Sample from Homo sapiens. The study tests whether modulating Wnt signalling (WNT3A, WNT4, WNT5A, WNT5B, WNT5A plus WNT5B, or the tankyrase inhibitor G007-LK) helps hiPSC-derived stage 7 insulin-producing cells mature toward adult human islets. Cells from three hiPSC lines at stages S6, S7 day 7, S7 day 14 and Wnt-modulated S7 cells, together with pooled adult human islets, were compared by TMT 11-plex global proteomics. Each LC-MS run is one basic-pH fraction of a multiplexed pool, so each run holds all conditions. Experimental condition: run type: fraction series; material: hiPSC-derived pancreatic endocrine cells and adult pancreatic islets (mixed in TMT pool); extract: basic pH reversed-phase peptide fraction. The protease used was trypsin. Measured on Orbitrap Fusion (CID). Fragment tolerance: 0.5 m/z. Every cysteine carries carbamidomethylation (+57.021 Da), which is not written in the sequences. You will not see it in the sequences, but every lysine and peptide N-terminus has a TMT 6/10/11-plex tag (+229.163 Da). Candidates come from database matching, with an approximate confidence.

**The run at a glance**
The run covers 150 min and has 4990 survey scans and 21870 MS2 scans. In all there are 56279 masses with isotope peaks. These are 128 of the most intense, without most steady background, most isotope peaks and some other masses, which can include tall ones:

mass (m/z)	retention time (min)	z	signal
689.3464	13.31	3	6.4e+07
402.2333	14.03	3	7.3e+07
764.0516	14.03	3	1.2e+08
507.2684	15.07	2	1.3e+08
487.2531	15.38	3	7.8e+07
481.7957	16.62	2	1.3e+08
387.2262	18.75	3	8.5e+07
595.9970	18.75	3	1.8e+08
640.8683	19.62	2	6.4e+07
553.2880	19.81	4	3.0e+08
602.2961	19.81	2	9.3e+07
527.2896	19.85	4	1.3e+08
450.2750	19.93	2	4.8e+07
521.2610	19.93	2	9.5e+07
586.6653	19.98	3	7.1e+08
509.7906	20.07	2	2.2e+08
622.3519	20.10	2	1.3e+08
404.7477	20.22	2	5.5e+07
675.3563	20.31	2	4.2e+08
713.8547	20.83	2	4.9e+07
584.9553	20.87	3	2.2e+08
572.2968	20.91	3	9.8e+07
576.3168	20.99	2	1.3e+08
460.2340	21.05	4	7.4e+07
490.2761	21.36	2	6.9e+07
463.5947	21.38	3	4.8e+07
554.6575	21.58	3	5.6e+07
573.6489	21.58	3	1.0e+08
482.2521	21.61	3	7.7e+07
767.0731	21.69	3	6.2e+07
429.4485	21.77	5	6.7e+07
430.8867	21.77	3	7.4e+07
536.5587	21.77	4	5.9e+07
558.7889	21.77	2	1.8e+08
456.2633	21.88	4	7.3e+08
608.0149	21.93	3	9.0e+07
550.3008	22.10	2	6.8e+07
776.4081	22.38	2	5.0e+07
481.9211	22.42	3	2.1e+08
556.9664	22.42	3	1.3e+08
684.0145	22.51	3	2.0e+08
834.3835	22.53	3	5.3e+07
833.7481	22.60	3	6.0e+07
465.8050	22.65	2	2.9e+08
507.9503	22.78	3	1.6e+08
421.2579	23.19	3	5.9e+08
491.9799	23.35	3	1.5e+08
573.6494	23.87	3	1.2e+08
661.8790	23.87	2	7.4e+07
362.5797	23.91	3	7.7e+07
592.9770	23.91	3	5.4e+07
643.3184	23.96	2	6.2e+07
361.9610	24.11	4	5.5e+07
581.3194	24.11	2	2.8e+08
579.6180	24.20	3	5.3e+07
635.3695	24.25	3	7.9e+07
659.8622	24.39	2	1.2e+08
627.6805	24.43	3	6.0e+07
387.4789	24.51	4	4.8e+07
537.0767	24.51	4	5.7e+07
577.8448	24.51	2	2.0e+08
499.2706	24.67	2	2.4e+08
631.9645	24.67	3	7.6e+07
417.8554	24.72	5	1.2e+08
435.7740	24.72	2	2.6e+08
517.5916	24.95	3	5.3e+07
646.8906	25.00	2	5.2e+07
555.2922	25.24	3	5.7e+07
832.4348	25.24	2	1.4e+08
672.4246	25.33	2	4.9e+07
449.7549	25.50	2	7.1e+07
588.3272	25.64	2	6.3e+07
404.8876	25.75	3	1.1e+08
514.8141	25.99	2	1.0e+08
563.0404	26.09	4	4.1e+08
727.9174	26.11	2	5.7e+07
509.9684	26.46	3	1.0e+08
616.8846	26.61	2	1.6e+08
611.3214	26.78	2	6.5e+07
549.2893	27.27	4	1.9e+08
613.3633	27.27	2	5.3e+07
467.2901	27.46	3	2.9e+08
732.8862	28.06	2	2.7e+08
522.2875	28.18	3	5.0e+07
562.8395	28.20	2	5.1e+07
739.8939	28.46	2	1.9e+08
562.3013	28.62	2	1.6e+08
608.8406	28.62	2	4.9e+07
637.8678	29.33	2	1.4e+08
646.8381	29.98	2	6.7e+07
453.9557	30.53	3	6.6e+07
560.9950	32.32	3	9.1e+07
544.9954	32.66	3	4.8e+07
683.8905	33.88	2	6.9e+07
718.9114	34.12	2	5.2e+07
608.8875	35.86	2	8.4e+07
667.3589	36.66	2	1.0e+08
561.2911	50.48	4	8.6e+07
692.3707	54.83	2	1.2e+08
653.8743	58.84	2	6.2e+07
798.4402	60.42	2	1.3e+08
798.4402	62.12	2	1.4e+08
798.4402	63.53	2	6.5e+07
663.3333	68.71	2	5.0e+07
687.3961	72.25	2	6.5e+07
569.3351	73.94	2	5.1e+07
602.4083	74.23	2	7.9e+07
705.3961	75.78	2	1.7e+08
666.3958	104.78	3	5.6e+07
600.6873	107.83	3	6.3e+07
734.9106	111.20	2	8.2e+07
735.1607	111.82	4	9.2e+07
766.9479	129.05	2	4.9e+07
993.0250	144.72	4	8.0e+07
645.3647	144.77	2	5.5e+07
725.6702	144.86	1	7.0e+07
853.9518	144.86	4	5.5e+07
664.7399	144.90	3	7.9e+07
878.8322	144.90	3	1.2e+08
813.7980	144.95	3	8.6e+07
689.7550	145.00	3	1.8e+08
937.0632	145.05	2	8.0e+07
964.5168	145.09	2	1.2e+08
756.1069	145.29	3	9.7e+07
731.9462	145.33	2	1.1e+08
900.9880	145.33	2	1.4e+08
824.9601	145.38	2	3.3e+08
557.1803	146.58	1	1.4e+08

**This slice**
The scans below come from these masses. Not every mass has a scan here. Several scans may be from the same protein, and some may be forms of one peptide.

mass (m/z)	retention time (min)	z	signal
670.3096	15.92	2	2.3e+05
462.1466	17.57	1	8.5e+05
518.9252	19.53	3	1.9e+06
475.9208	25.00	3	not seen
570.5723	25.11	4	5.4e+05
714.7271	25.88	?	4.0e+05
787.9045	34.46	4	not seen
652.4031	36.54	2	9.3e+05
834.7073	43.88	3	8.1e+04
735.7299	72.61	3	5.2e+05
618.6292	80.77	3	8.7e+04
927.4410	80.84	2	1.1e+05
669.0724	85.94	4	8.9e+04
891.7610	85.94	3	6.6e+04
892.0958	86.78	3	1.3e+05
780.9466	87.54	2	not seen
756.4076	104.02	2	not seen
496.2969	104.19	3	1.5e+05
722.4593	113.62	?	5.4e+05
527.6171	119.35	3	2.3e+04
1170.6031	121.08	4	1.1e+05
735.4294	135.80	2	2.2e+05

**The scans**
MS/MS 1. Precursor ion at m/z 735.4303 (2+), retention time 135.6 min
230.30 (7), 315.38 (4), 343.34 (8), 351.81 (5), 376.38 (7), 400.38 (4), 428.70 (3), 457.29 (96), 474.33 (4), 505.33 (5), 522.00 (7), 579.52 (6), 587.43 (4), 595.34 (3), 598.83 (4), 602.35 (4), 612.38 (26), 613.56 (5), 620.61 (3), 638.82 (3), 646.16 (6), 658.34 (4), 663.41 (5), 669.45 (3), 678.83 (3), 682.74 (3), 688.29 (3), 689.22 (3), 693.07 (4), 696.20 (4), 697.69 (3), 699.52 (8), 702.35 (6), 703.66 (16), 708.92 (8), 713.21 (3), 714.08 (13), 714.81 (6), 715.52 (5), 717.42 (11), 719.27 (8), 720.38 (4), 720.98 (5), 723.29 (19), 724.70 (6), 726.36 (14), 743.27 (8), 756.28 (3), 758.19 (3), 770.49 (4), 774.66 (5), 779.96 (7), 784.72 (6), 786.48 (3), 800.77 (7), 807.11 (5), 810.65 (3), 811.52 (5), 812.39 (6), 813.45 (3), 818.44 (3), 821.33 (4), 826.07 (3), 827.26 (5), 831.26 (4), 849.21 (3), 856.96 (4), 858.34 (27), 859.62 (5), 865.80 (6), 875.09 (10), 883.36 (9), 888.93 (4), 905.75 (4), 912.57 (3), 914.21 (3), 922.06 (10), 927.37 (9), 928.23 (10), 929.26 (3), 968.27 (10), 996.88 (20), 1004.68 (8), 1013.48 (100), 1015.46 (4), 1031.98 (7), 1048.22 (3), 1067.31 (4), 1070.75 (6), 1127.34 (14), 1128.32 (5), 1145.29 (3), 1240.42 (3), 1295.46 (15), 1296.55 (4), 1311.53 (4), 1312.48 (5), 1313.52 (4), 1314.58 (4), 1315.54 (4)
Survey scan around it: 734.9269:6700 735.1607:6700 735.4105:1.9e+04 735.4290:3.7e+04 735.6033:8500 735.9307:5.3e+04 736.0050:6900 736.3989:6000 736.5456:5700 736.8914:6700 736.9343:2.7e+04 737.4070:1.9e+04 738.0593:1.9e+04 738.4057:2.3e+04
Peptide matches:
1. LGPDSLALALDR [confident, 99%]
Labelled peaks:
474.33: y4
587.43: y5
658.34: y6
858.34: y8
1127.34: y11
343.34: b1
612.38: b4
812.39: b6
883.36: b7
1295.46: b11
457.29: y4-NH3
726.36: precursor-H2O++
613.56: b4 13C
813.45: b6 13C
1128.32: y11 13C
1296.55: b11 13C

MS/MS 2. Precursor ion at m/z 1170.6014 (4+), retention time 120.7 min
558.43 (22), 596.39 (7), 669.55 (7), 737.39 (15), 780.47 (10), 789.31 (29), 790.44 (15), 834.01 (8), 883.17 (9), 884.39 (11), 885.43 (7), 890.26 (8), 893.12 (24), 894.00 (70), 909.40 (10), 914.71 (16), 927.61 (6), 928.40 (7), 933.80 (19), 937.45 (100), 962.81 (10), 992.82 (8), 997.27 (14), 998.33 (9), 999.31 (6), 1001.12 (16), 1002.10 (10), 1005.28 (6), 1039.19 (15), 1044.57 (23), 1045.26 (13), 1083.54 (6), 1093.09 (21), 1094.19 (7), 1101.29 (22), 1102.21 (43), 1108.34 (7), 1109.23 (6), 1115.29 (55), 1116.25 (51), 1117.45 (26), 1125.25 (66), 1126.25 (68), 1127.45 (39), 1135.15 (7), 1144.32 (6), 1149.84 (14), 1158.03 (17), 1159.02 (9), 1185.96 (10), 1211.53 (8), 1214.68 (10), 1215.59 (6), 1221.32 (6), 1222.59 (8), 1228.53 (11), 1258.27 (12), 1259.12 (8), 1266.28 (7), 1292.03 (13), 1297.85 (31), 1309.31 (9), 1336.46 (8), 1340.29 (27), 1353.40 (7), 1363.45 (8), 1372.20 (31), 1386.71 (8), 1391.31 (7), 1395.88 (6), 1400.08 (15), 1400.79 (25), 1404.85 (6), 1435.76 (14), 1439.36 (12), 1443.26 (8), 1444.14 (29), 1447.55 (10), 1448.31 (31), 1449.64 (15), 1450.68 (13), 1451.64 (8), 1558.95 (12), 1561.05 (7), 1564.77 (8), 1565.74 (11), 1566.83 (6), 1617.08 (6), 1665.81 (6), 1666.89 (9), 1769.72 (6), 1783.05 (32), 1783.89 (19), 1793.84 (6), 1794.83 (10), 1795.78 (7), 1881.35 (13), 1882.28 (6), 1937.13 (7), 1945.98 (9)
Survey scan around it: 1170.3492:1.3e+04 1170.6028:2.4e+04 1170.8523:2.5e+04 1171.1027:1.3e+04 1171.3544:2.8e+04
Peptide matches:
1. FYSQQNQPN[Deamidated]LDTQSGPESLLNSQSPESKPQTPSQTK [doubtful, 35%]
2. FYSQQN[Deamidated]QPNLDTQSGPESLLNSQSPESKPQTPSQTK [doubtful, 15%]
3. FYSQQ[Deamidated]NQPNLDTQSGPESLLNSQSPESKPQTPSQTK [doubtful, 10%]
4. FYSQ[Deamidated]QNQPNLDTQSGPESLLNSQSPESKPQTPSQTK [doubtful, 10%]
5. another sequence or form [doubtful, 30%]
The doubt is over which residue is modified.
Labelled peaks (top candidate):
789.31: y5
890.26: y6
1115.29: y8
780.47: y10++
1044.57: y15++
1158.03: y17++
1214.68: y18++
1258.27: y19++
1400.08: y22++
1443.26: y23++
1005.28: y24+++
1266.28: y31+++
883.17: b5
997.27: b6
1125.25: b7
1126.25: b18++
1340.29: b22++
1447.55: b24++
1783.05: b28++
1945.98: b31++
1108.34: b7-NH3
1001.12: y14++ or y7-NH3
790.44: y5 13C
998.33: b6 13C
1109.23: b7-NH3 13C

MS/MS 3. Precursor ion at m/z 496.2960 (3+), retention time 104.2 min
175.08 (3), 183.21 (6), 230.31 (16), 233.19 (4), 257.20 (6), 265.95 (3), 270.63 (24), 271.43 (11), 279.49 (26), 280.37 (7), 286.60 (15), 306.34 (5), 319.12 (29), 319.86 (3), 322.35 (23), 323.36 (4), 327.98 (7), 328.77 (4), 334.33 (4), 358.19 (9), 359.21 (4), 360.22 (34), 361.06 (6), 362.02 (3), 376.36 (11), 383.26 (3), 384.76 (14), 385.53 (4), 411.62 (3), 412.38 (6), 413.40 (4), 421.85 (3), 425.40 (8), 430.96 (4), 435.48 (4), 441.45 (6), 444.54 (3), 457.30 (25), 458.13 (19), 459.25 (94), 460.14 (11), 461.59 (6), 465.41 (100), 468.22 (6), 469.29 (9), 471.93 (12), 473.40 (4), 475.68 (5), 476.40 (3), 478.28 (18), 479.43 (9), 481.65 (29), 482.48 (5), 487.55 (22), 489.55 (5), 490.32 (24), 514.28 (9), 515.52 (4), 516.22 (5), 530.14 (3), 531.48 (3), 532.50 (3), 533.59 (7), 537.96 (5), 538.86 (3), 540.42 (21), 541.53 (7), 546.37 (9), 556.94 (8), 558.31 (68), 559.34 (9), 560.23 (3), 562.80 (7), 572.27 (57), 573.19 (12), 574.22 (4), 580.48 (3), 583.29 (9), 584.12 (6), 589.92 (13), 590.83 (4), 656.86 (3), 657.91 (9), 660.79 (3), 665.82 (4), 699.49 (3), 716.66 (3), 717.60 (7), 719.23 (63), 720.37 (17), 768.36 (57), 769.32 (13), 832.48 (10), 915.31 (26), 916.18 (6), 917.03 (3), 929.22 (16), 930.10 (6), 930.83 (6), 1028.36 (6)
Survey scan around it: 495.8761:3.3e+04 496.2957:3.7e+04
Peptide matches:
1. QVTPLFIHFR [confident, 99%]
Labelled peaks:
175.08: y1
322.35: y2
459.25: y3
230.31: y3++
572.27: y4
286.60: y4++
719.23: y5
360.22: y5++
832.48: y6
465.41: y7++
358.19: b1
457.30: b2
558.31: b3
768.36: b5
384.76: b5++
915.31: b6
583.29: b8++
540.42: b3-H2O
490.32: precursor-H2O+++
460.14: y3 13C
541.53: b3-H2O 13C
559.34: b3 13C
573.19: y4 13C
720.37: y5 13C
769.32: b5 13C
916.18: b6 13C

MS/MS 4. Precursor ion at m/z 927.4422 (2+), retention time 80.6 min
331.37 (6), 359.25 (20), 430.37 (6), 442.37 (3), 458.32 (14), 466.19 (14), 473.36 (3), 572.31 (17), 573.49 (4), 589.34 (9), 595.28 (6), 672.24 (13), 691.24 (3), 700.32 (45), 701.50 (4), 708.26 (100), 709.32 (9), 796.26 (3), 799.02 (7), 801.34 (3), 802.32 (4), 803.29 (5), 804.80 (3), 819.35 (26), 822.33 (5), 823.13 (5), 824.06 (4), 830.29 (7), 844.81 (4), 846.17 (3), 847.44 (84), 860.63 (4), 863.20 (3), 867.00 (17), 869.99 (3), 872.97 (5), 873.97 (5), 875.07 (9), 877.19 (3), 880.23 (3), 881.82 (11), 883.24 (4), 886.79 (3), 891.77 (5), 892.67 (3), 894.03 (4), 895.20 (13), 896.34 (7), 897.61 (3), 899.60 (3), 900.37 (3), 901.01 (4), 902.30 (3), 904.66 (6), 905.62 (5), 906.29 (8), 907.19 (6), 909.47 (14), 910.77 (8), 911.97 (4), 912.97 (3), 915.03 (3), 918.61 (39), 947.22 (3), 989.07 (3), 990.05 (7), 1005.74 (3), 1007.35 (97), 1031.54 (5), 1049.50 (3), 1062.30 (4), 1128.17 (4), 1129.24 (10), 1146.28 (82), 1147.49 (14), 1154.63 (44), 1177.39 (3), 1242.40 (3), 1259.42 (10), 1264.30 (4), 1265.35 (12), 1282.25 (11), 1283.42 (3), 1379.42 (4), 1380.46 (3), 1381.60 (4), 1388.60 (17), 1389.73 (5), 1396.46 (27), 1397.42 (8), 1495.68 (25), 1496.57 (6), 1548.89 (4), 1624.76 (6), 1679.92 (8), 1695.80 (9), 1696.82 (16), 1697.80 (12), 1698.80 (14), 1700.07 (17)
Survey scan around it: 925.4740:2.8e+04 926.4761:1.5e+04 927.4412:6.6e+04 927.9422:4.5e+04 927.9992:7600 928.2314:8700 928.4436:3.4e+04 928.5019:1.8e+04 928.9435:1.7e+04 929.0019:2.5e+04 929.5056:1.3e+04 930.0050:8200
Peptide matches:
1. EVNQFPSDIECMR [confident, 99%]
Labelled peaks:
466.19: y3
595.28: y4
708.26: y5
1007.35: y8
1154.63: y9
1396.46: y11
1495.68: y12
359.25: b1
458.32: b2
572.31: b3
700.32: b4
847.44: b5
1031.54: b7
1388.60: b10
691.24: y5-NH3
430.37: a2
819.35: a5
918.61: precursor-H2O++
573.49: b3 13C
701.50: b4 13C
709.32: y5 13C
1389.73: b10 13C
1397.42: y11 13C
1496.57: y12 13C

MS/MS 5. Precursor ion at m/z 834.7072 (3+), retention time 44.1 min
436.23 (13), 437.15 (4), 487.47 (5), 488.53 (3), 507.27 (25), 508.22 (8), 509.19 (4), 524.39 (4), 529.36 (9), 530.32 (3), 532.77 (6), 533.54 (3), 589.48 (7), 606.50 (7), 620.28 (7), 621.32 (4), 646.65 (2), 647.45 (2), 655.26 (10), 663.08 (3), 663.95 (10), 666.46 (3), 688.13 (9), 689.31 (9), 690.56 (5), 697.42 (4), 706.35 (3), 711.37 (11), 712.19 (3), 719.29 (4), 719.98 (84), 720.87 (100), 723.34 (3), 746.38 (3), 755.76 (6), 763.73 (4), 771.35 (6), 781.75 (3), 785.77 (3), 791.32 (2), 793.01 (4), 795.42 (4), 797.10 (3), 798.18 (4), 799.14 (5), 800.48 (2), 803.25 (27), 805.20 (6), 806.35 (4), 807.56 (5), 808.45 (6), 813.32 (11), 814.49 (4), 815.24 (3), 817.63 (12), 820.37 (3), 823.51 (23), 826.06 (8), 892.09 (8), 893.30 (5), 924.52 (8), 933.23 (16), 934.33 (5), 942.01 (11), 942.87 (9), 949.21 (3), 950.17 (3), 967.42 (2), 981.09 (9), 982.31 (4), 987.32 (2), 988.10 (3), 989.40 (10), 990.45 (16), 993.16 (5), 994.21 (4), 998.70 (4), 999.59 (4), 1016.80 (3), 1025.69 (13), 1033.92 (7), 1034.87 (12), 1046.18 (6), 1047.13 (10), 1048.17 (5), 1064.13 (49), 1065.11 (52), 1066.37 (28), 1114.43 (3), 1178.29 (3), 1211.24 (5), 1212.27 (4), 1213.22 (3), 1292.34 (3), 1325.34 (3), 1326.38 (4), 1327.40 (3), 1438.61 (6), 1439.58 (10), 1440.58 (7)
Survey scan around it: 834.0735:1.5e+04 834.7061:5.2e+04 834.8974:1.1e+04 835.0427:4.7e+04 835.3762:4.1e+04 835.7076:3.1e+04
Peptide matches: unknown

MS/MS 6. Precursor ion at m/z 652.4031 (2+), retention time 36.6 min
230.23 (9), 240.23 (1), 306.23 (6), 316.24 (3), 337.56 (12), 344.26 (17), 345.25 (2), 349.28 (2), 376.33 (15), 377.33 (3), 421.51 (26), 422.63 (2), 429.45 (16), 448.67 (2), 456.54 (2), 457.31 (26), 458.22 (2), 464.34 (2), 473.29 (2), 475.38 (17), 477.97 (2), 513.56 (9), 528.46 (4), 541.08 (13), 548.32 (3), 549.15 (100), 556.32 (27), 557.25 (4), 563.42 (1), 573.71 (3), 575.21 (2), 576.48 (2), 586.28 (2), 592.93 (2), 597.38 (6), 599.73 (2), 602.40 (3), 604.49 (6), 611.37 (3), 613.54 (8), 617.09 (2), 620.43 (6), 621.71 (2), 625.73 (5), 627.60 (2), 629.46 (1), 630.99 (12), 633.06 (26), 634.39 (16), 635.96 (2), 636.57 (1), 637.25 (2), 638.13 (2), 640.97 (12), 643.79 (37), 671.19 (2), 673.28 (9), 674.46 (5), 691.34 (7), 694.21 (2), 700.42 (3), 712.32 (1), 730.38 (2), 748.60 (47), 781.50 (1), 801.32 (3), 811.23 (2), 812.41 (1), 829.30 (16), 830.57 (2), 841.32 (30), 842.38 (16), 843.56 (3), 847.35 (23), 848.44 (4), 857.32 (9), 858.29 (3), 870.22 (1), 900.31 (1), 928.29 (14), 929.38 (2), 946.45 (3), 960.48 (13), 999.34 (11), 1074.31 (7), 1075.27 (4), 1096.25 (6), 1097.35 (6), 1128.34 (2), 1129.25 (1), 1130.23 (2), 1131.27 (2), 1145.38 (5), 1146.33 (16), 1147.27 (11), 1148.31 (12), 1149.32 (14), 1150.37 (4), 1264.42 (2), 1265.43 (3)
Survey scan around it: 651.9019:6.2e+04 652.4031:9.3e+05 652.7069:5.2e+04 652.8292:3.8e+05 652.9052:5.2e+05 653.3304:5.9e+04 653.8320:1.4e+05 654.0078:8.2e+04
Peptide matches:
1. NLVGSEVK [confident, 99%]
Labelled peaks:
376.33: y1
475.38: y2
604.49: y3
691.34: y4
748.60: y5
847.35: y6
960.48: y7
344.26: b1
457.31: b2
556.32: b3
613.54: b4
700.42: b5
829.30: b6
928.29: b7
316.24: a1
429.45: a2
528.46: a3
643.79: precursor-H2O++
377.33: y1 13C
557.25: b3 13C
848.44: y6 13C
929.38: b7 13C

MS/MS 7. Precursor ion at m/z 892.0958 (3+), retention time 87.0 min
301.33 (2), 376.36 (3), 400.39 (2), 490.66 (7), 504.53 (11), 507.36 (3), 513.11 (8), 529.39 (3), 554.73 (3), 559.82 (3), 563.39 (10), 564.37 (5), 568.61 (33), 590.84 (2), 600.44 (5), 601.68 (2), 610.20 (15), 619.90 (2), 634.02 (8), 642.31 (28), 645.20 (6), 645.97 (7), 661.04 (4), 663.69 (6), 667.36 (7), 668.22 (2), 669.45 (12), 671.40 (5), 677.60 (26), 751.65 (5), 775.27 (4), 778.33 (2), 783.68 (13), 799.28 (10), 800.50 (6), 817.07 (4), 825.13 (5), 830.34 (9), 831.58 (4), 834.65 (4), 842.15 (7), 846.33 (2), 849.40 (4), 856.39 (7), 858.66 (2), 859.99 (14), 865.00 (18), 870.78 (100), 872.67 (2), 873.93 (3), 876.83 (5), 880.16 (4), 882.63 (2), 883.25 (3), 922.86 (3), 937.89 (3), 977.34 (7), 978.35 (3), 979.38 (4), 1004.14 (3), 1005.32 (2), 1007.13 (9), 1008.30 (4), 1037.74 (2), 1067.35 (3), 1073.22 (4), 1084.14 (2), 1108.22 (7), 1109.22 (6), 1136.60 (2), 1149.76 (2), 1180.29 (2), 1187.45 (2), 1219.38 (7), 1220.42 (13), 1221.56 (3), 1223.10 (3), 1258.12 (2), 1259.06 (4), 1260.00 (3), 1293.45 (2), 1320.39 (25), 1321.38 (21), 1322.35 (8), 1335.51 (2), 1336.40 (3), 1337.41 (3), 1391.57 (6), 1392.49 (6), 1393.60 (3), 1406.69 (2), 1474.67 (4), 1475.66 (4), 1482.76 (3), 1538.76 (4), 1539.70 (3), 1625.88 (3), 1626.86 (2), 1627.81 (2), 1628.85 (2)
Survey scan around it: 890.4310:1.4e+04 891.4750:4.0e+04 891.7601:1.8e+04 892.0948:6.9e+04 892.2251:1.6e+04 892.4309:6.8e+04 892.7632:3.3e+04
Peptide matches:
1. AVEAAQAHQM[Oxidation]APDMFYCMK as its M+1 isotope [leaning, 80%]
2. AVEAAQ[Deamidated]AHQM[Oxidation]APDMFYCMK [doubtful, 5%]
3. AVEAAQAHQ[Deamidated]M[Oxidation]APDMFYCMK [doubtful, 5%]
Deamidation and a 13C precursor both add about 1 Da.
Labelled peaks (top candidate):
830.34: y4
977.34: y5
1108.22: y6
1320.39: y8
1391.57: y9
937.89: y13++
799.28: b6
1007.13: b8
504.53: b8++
568.61: b9++
642.31: b10++
677.60: b11++
783.68: b13++
978.35: y5 13C
1008.30: b8 13C
1109.22: y6 13C
1321.38: y8 13C
1392.49: y9 13C

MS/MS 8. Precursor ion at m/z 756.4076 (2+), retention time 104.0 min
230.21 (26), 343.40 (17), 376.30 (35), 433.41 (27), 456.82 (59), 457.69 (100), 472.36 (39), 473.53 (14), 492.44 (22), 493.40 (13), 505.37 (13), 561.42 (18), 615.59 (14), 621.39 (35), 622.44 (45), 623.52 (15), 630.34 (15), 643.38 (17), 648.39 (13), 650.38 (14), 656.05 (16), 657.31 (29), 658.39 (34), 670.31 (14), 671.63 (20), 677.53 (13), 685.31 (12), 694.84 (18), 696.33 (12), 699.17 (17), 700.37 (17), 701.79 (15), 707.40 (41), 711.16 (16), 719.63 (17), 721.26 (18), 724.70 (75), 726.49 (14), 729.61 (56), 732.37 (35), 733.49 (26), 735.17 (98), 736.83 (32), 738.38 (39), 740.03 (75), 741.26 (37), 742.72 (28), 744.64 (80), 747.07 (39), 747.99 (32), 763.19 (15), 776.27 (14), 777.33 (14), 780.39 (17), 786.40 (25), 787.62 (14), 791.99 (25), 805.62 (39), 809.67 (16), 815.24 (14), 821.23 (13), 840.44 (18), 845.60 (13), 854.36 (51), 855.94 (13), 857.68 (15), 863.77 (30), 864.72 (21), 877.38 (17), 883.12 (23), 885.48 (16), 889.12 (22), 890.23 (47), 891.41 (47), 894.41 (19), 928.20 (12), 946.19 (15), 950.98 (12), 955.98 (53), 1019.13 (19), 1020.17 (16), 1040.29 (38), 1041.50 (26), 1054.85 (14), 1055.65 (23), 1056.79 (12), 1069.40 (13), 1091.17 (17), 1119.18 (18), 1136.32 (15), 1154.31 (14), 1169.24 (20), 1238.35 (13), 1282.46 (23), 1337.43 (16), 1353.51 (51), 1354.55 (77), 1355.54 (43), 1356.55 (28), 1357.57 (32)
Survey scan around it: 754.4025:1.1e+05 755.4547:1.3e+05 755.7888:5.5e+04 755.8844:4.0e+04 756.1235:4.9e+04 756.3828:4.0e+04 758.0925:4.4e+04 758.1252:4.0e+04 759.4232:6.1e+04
Peptide matches:
1. LEWFGCNK [fairly confident, 90%]
Labelled peaks:
376.30: y1
650.38: y3
707.40: y4
854.36: y5
1040.29: y6
343.40: b1
472.36: b2
658.39: b3
805.62: b4
630.34: a3
473.53: b2 13C

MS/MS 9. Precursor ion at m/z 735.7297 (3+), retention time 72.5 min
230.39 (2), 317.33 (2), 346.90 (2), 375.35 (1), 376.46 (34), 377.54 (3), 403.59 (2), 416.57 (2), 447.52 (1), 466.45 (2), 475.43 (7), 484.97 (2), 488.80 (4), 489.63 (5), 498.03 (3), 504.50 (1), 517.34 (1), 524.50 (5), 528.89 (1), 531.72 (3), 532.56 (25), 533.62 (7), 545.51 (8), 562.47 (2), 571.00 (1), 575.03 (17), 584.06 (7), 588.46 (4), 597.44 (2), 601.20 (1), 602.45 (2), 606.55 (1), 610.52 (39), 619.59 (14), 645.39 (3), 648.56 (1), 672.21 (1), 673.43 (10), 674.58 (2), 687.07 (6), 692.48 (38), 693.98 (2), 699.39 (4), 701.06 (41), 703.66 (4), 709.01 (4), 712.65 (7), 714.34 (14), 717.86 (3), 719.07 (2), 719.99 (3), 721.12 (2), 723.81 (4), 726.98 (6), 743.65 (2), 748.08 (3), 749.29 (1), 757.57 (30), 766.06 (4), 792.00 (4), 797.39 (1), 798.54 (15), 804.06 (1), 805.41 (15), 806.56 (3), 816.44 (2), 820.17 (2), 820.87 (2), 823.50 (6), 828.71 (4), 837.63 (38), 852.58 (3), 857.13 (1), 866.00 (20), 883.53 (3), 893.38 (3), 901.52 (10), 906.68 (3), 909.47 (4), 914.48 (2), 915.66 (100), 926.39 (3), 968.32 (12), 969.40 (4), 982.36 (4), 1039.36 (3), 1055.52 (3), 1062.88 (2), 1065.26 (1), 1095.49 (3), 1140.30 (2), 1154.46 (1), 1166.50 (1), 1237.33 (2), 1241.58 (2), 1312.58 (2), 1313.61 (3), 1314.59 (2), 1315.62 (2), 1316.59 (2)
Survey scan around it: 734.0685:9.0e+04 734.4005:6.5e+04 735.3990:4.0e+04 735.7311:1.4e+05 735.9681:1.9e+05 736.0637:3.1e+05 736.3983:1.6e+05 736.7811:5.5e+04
Peptide matches:
1. HVPDSGATATAYLCGVK [confident, 99%]
Labelled peaks:
376.46: y1
475.43: y2
532.56: y3
692.48: y4
805.41: y5
968.32: y6
466.45: b2
498.03: b8++
584.06: b10++
619.59: b11++
701.06: b12++
757.57: b13++
837.63: b14++
866.00: b15++
915.66: b16++
545.51: b3-H2O
575.03: b10-H2O++
610.52: b11-H2O++
377.54: y1 13C
806.56: y5 13C
969.40: y6 13C

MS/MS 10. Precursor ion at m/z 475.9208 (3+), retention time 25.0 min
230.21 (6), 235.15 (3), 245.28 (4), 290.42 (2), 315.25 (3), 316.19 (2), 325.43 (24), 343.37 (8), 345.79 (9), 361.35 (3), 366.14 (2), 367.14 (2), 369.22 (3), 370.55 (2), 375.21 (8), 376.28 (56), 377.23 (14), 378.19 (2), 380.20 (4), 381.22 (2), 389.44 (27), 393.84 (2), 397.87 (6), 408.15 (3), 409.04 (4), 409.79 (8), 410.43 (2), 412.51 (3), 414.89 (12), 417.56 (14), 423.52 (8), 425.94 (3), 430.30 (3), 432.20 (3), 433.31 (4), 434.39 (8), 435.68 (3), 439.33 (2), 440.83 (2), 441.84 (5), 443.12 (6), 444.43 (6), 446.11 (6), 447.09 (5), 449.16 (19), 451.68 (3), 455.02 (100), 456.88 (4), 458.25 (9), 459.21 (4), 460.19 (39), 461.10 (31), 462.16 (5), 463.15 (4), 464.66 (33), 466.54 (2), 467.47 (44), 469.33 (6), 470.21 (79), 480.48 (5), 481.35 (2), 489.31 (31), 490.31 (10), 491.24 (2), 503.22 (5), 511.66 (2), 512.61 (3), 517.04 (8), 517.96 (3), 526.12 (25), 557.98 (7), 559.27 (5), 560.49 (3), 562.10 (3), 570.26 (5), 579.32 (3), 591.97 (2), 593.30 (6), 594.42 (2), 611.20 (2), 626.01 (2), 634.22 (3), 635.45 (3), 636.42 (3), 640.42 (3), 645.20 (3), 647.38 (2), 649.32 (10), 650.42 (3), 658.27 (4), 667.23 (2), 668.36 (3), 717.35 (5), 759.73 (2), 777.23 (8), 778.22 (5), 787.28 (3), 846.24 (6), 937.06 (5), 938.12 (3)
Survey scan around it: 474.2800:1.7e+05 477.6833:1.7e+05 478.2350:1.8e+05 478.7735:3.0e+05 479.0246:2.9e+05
Peptide matches:
1. TM[Oxidation]DPSCLK [fairly confident, 95%]
Labelled peaks:
376.28: y1
489.31: y2
649.32: y3
325.43: y3++
417.56: y5++
593.30: b3
345.79: b4++
777.23: b5
389.44: b5++
526.12: b7++
460.19: b6-H2O++ or b2-H2O
470.21: precursor-H2O+++
377.23: y1 13C
490.31: y2 13C
594.42: b3 13C
650.42: y3 13C
778.22: b5 13C

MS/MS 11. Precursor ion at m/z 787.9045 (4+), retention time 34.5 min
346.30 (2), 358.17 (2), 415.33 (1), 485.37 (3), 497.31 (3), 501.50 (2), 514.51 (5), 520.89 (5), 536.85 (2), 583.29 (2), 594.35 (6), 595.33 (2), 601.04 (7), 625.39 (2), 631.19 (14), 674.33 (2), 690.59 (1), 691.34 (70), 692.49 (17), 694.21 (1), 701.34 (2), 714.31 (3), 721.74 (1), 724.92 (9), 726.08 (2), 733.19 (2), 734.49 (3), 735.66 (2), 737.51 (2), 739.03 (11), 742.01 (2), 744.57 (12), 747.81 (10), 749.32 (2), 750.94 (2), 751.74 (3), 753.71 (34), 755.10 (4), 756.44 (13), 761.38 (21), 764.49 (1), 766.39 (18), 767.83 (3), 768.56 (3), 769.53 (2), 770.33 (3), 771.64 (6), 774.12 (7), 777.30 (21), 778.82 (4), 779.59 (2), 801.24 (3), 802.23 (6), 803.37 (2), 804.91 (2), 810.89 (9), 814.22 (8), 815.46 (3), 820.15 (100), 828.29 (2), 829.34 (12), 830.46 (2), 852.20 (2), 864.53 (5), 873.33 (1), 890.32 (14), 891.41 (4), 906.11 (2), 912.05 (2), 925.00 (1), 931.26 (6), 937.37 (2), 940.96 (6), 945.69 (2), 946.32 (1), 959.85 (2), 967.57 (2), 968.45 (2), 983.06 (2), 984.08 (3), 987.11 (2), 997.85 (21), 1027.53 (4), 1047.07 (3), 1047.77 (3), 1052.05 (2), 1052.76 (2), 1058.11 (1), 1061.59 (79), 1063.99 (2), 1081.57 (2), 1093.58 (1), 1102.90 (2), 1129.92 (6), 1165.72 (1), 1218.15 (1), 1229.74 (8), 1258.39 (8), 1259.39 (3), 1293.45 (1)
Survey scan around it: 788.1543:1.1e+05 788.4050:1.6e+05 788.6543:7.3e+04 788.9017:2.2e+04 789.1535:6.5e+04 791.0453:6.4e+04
Peptide matches:
1. QGPAMDGTAAEPRPGAGSLQHAQPPPQPR [confident, 99%]
Labelled peaks:
497.31: y4
594.35: y5
691.34: y6
890.32: y8
1027.53: y9
631.19: y18+++
358.17: b1
583.29: b4
714.31: b5
829.34: b6
1258.39: b11
756.44: b13++
804.91: b14++
940.96: b18++
997.85: b19++
1061.59: b20++
1129.92: b21++
753.71: b21+++
777.30: b22+++
1229.74: b23++
820.15: b23+++
810.89: y16-NH3++ or y16-H2O++
595.33: y5 13C
692.49: y6 13C
830.46: b6 13C
891.41: y8 13C
1259.39: b11 13C

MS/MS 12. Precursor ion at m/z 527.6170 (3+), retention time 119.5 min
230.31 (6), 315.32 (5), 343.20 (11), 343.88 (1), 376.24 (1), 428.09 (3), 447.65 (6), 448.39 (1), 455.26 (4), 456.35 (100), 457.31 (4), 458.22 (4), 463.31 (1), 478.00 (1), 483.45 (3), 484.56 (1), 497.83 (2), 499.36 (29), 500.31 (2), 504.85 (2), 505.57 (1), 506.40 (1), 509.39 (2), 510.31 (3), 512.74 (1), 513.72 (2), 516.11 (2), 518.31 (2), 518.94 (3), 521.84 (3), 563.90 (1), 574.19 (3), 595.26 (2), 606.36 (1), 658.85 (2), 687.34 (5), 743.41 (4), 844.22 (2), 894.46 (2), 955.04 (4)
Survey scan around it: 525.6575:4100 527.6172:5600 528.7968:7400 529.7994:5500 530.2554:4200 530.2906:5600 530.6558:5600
Peptide matches:
1. CLALPAMHWPR [fairly confident, 90%]
Labelled peaks:
595.26: y4
447.65: y7++
574.19: b3
687.34: b4
521.84: precursor-H2O+++

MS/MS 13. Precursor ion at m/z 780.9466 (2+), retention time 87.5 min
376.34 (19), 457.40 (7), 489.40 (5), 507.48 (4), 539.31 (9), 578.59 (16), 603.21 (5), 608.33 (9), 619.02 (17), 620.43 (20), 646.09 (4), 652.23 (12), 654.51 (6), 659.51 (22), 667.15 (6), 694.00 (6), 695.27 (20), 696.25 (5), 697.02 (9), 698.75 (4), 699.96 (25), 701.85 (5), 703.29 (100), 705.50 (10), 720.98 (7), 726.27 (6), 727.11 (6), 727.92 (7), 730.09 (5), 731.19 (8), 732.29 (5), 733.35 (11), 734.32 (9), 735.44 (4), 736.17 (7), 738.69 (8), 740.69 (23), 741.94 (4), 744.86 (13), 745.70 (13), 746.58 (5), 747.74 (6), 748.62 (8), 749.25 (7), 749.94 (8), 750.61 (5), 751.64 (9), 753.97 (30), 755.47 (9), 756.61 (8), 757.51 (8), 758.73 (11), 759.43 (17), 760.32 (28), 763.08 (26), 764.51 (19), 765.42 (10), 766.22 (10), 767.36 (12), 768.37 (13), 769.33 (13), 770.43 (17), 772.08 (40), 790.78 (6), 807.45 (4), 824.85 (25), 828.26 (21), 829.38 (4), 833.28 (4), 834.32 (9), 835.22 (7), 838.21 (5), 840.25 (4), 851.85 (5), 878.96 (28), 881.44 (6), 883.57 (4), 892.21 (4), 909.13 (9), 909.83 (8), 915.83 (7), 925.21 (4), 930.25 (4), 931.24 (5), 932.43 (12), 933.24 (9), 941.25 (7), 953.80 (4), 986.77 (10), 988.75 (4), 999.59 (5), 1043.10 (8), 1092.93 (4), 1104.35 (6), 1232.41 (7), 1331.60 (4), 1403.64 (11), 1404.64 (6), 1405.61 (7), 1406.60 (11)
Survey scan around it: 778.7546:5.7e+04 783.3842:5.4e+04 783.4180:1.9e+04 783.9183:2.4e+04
Peptide matches:
1. VQYLGYTMK [fairly confident, 90%]
Labelled peaks:
376.34: y1
507.48: y2
608.33: y3
828.26: y5
457.40: b2
620.43: b3
733.35: b4
489.40: y2-H2O
772.08: precursor-H2O++
829.38: y5 13C

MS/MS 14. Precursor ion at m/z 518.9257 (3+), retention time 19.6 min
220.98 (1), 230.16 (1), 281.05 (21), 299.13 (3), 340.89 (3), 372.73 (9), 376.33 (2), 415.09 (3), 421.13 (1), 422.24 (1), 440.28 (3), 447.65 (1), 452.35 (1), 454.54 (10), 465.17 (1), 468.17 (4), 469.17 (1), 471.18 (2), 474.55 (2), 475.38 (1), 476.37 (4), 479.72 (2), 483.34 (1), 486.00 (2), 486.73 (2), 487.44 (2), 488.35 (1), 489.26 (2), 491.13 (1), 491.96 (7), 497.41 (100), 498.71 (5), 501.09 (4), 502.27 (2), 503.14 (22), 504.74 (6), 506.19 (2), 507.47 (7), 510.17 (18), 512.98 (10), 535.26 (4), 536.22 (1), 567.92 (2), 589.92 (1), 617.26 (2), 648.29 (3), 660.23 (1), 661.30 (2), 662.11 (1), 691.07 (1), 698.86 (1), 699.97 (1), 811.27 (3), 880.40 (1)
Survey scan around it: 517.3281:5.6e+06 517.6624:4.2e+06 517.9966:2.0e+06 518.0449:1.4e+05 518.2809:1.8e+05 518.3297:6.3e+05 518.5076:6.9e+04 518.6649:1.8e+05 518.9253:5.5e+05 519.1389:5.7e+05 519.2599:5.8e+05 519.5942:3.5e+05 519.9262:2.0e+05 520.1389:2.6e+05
Peptide matches:
1. THEM[Oxidation]YLNVM[Oxidation]R [fairly confident, 90%]
Labelled peaks:
535.26: y4
648.29: y5
811.27: y6
468.17: b2
299.13: b3++
372.73: b4++
454.54: b5++
567.92: b7++
440.28: a2
512.98: precursor-H2O+++
469.17: b2 13C
536.22: y4 13C

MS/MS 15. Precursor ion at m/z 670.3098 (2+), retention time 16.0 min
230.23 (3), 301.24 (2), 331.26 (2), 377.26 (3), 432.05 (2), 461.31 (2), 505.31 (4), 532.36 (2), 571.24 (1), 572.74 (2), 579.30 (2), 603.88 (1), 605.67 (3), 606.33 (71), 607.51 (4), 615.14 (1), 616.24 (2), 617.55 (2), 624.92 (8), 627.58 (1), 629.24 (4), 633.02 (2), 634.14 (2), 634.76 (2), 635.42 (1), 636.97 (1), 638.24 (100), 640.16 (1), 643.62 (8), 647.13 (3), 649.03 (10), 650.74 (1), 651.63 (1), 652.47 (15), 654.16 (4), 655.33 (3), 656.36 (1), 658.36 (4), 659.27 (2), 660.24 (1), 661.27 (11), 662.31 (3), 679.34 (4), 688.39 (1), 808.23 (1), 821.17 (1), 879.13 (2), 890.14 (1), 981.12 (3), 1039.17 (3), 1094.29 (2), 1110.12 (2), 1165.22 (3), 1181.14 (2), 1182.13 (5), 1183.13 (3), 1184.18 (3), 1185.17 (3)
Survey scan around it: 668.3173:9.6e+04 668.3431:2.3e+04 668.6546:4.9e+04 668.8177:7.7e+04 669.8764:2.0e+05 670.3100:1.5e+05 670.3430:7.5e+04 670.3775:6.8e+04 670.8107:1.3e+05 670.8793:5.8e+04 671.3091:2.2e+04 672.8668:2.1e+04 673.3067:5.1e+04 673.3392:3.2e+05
Peptide matches:
1. ACAECCLAR [fairly confident, 90%]
Labelled peaks:
1039.17: y8
981.12: b6
1094.29: b7
1165.22: b8

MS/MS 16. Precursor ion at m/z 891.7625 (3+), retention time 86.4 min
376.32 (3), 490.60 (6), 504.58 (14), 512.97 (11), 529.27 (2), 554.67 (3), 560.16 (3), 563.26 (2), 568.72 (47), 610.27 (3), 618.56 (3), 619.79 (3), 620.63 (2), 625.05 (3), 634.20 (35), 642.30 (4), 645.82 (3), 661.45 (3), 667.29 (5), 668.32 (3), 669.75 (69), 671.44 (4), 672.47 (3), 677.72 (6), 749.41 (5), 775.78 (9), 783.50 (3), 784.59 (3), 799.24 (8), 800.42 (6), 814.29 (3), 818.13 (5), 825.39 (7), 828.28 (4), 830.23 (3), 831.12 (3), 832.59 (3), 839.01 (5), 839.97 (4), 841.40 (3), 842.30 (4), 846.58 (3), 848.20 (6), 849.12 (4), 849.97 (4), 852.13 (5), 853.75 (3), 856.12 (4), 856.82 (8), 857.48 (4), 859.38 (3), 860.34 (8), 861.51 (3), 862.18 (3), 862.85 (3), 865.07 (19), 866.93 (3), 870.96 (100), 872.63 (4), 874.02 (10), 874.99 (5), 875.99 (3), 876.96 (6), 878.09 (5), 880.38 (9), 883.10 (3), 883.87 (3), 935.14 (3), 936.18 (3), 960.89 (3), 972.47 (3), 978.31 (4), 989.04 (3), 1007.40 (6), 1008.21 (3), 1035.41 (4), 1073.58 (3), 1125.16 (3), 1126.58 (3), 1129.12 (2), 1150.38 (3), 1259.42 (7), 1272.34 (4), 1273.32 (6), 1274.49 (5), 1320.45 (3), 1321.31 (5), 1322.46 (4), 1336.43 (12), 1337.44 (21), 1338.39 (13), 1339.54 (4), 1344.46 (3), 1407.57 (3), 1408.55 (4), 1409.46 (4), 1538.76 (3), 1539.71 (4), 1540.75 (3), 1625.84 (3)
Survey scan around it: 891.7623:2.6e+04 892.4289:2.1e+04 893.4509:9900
Peptide matches:
1. AVEAAQAHQMAPDM[Oxidation]FYCMK [fairly confident, 95%]
Labelled peaks:
667.29: y3
830.23: y4
1336.43: y8
1407.57: y9
529.27: b3
799.24: b6
1007.40: b8
504.58: b8++
568.72: b9++
634.20: b10++
1337.44: b11
669.75: b11++
775.78: b13++
668.32: y3 13C
1008.21: b8 13C
1338.39: b11 13C

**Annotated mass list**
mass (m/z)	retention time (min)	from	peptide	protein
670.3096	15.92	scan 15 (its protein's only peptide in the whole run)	ACAECCLAR	SEMA3G (or a close relative) (rests on one peptide)
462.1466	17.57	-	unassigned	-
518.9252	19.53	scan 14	THEM[Oxidation]YLNVM[Oxidation]R	PIK3C3
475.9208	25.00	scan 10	TM[Oxidation]DPSCLK	KAT7
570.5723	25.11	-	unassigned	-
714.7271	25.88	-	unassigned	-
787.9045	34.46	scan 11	QGPAMDGTAAEPRPGAGSLQHAQPPPQPR	PDPK1 (or a close relative)
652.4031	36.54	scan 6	NLVGSEVK	KDM3A
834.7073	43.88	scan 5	unassigned	-
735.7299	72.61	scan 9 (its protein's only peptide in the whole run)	HVPDSGATATAYLCGVK	ALPP (or a close relative) (rests on one peptide)
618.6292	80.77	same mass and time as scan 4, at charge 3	EVNQFPSDIECMR	ANKHD1
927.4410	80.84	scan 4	EVNQFPSDIECMR	ANKHD1
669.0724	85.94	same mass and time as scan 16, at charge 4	AVEAAQAHQMAPDM[Oxidation]FYCMK	GPT2
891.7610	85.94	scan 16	AVEAAQAHQMAPDM[Oxidation]FYCMK	GPT2
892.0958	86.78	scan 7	AVEAAQAHQM[Oxidation]APDMFYCMK as its M+1 isotope (uncertain)	GPT2
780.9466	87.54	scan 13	VQYLGYTMK	TUT4
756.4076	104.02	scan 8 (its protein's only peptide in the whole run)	LEWFGCNK	FKRP (rests on one peptide)
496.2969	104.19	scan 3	QVTPLFIHFR	ANPEP
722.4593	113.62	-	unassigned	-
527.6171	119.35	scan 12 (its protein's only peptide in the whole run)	CLALPAMHWPR	GSE1 (rests on one peptide)
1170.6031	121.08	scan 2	FYSQQNQPN[Deamidated]LDTQSGPESLLNSQSPESKPQTPSQTK (only a guess)	ZMYM3, if the peptide is right
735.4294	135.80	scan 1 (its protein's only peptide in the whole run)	LGPDSLALALDR	TPGS1 (rests on one peptide)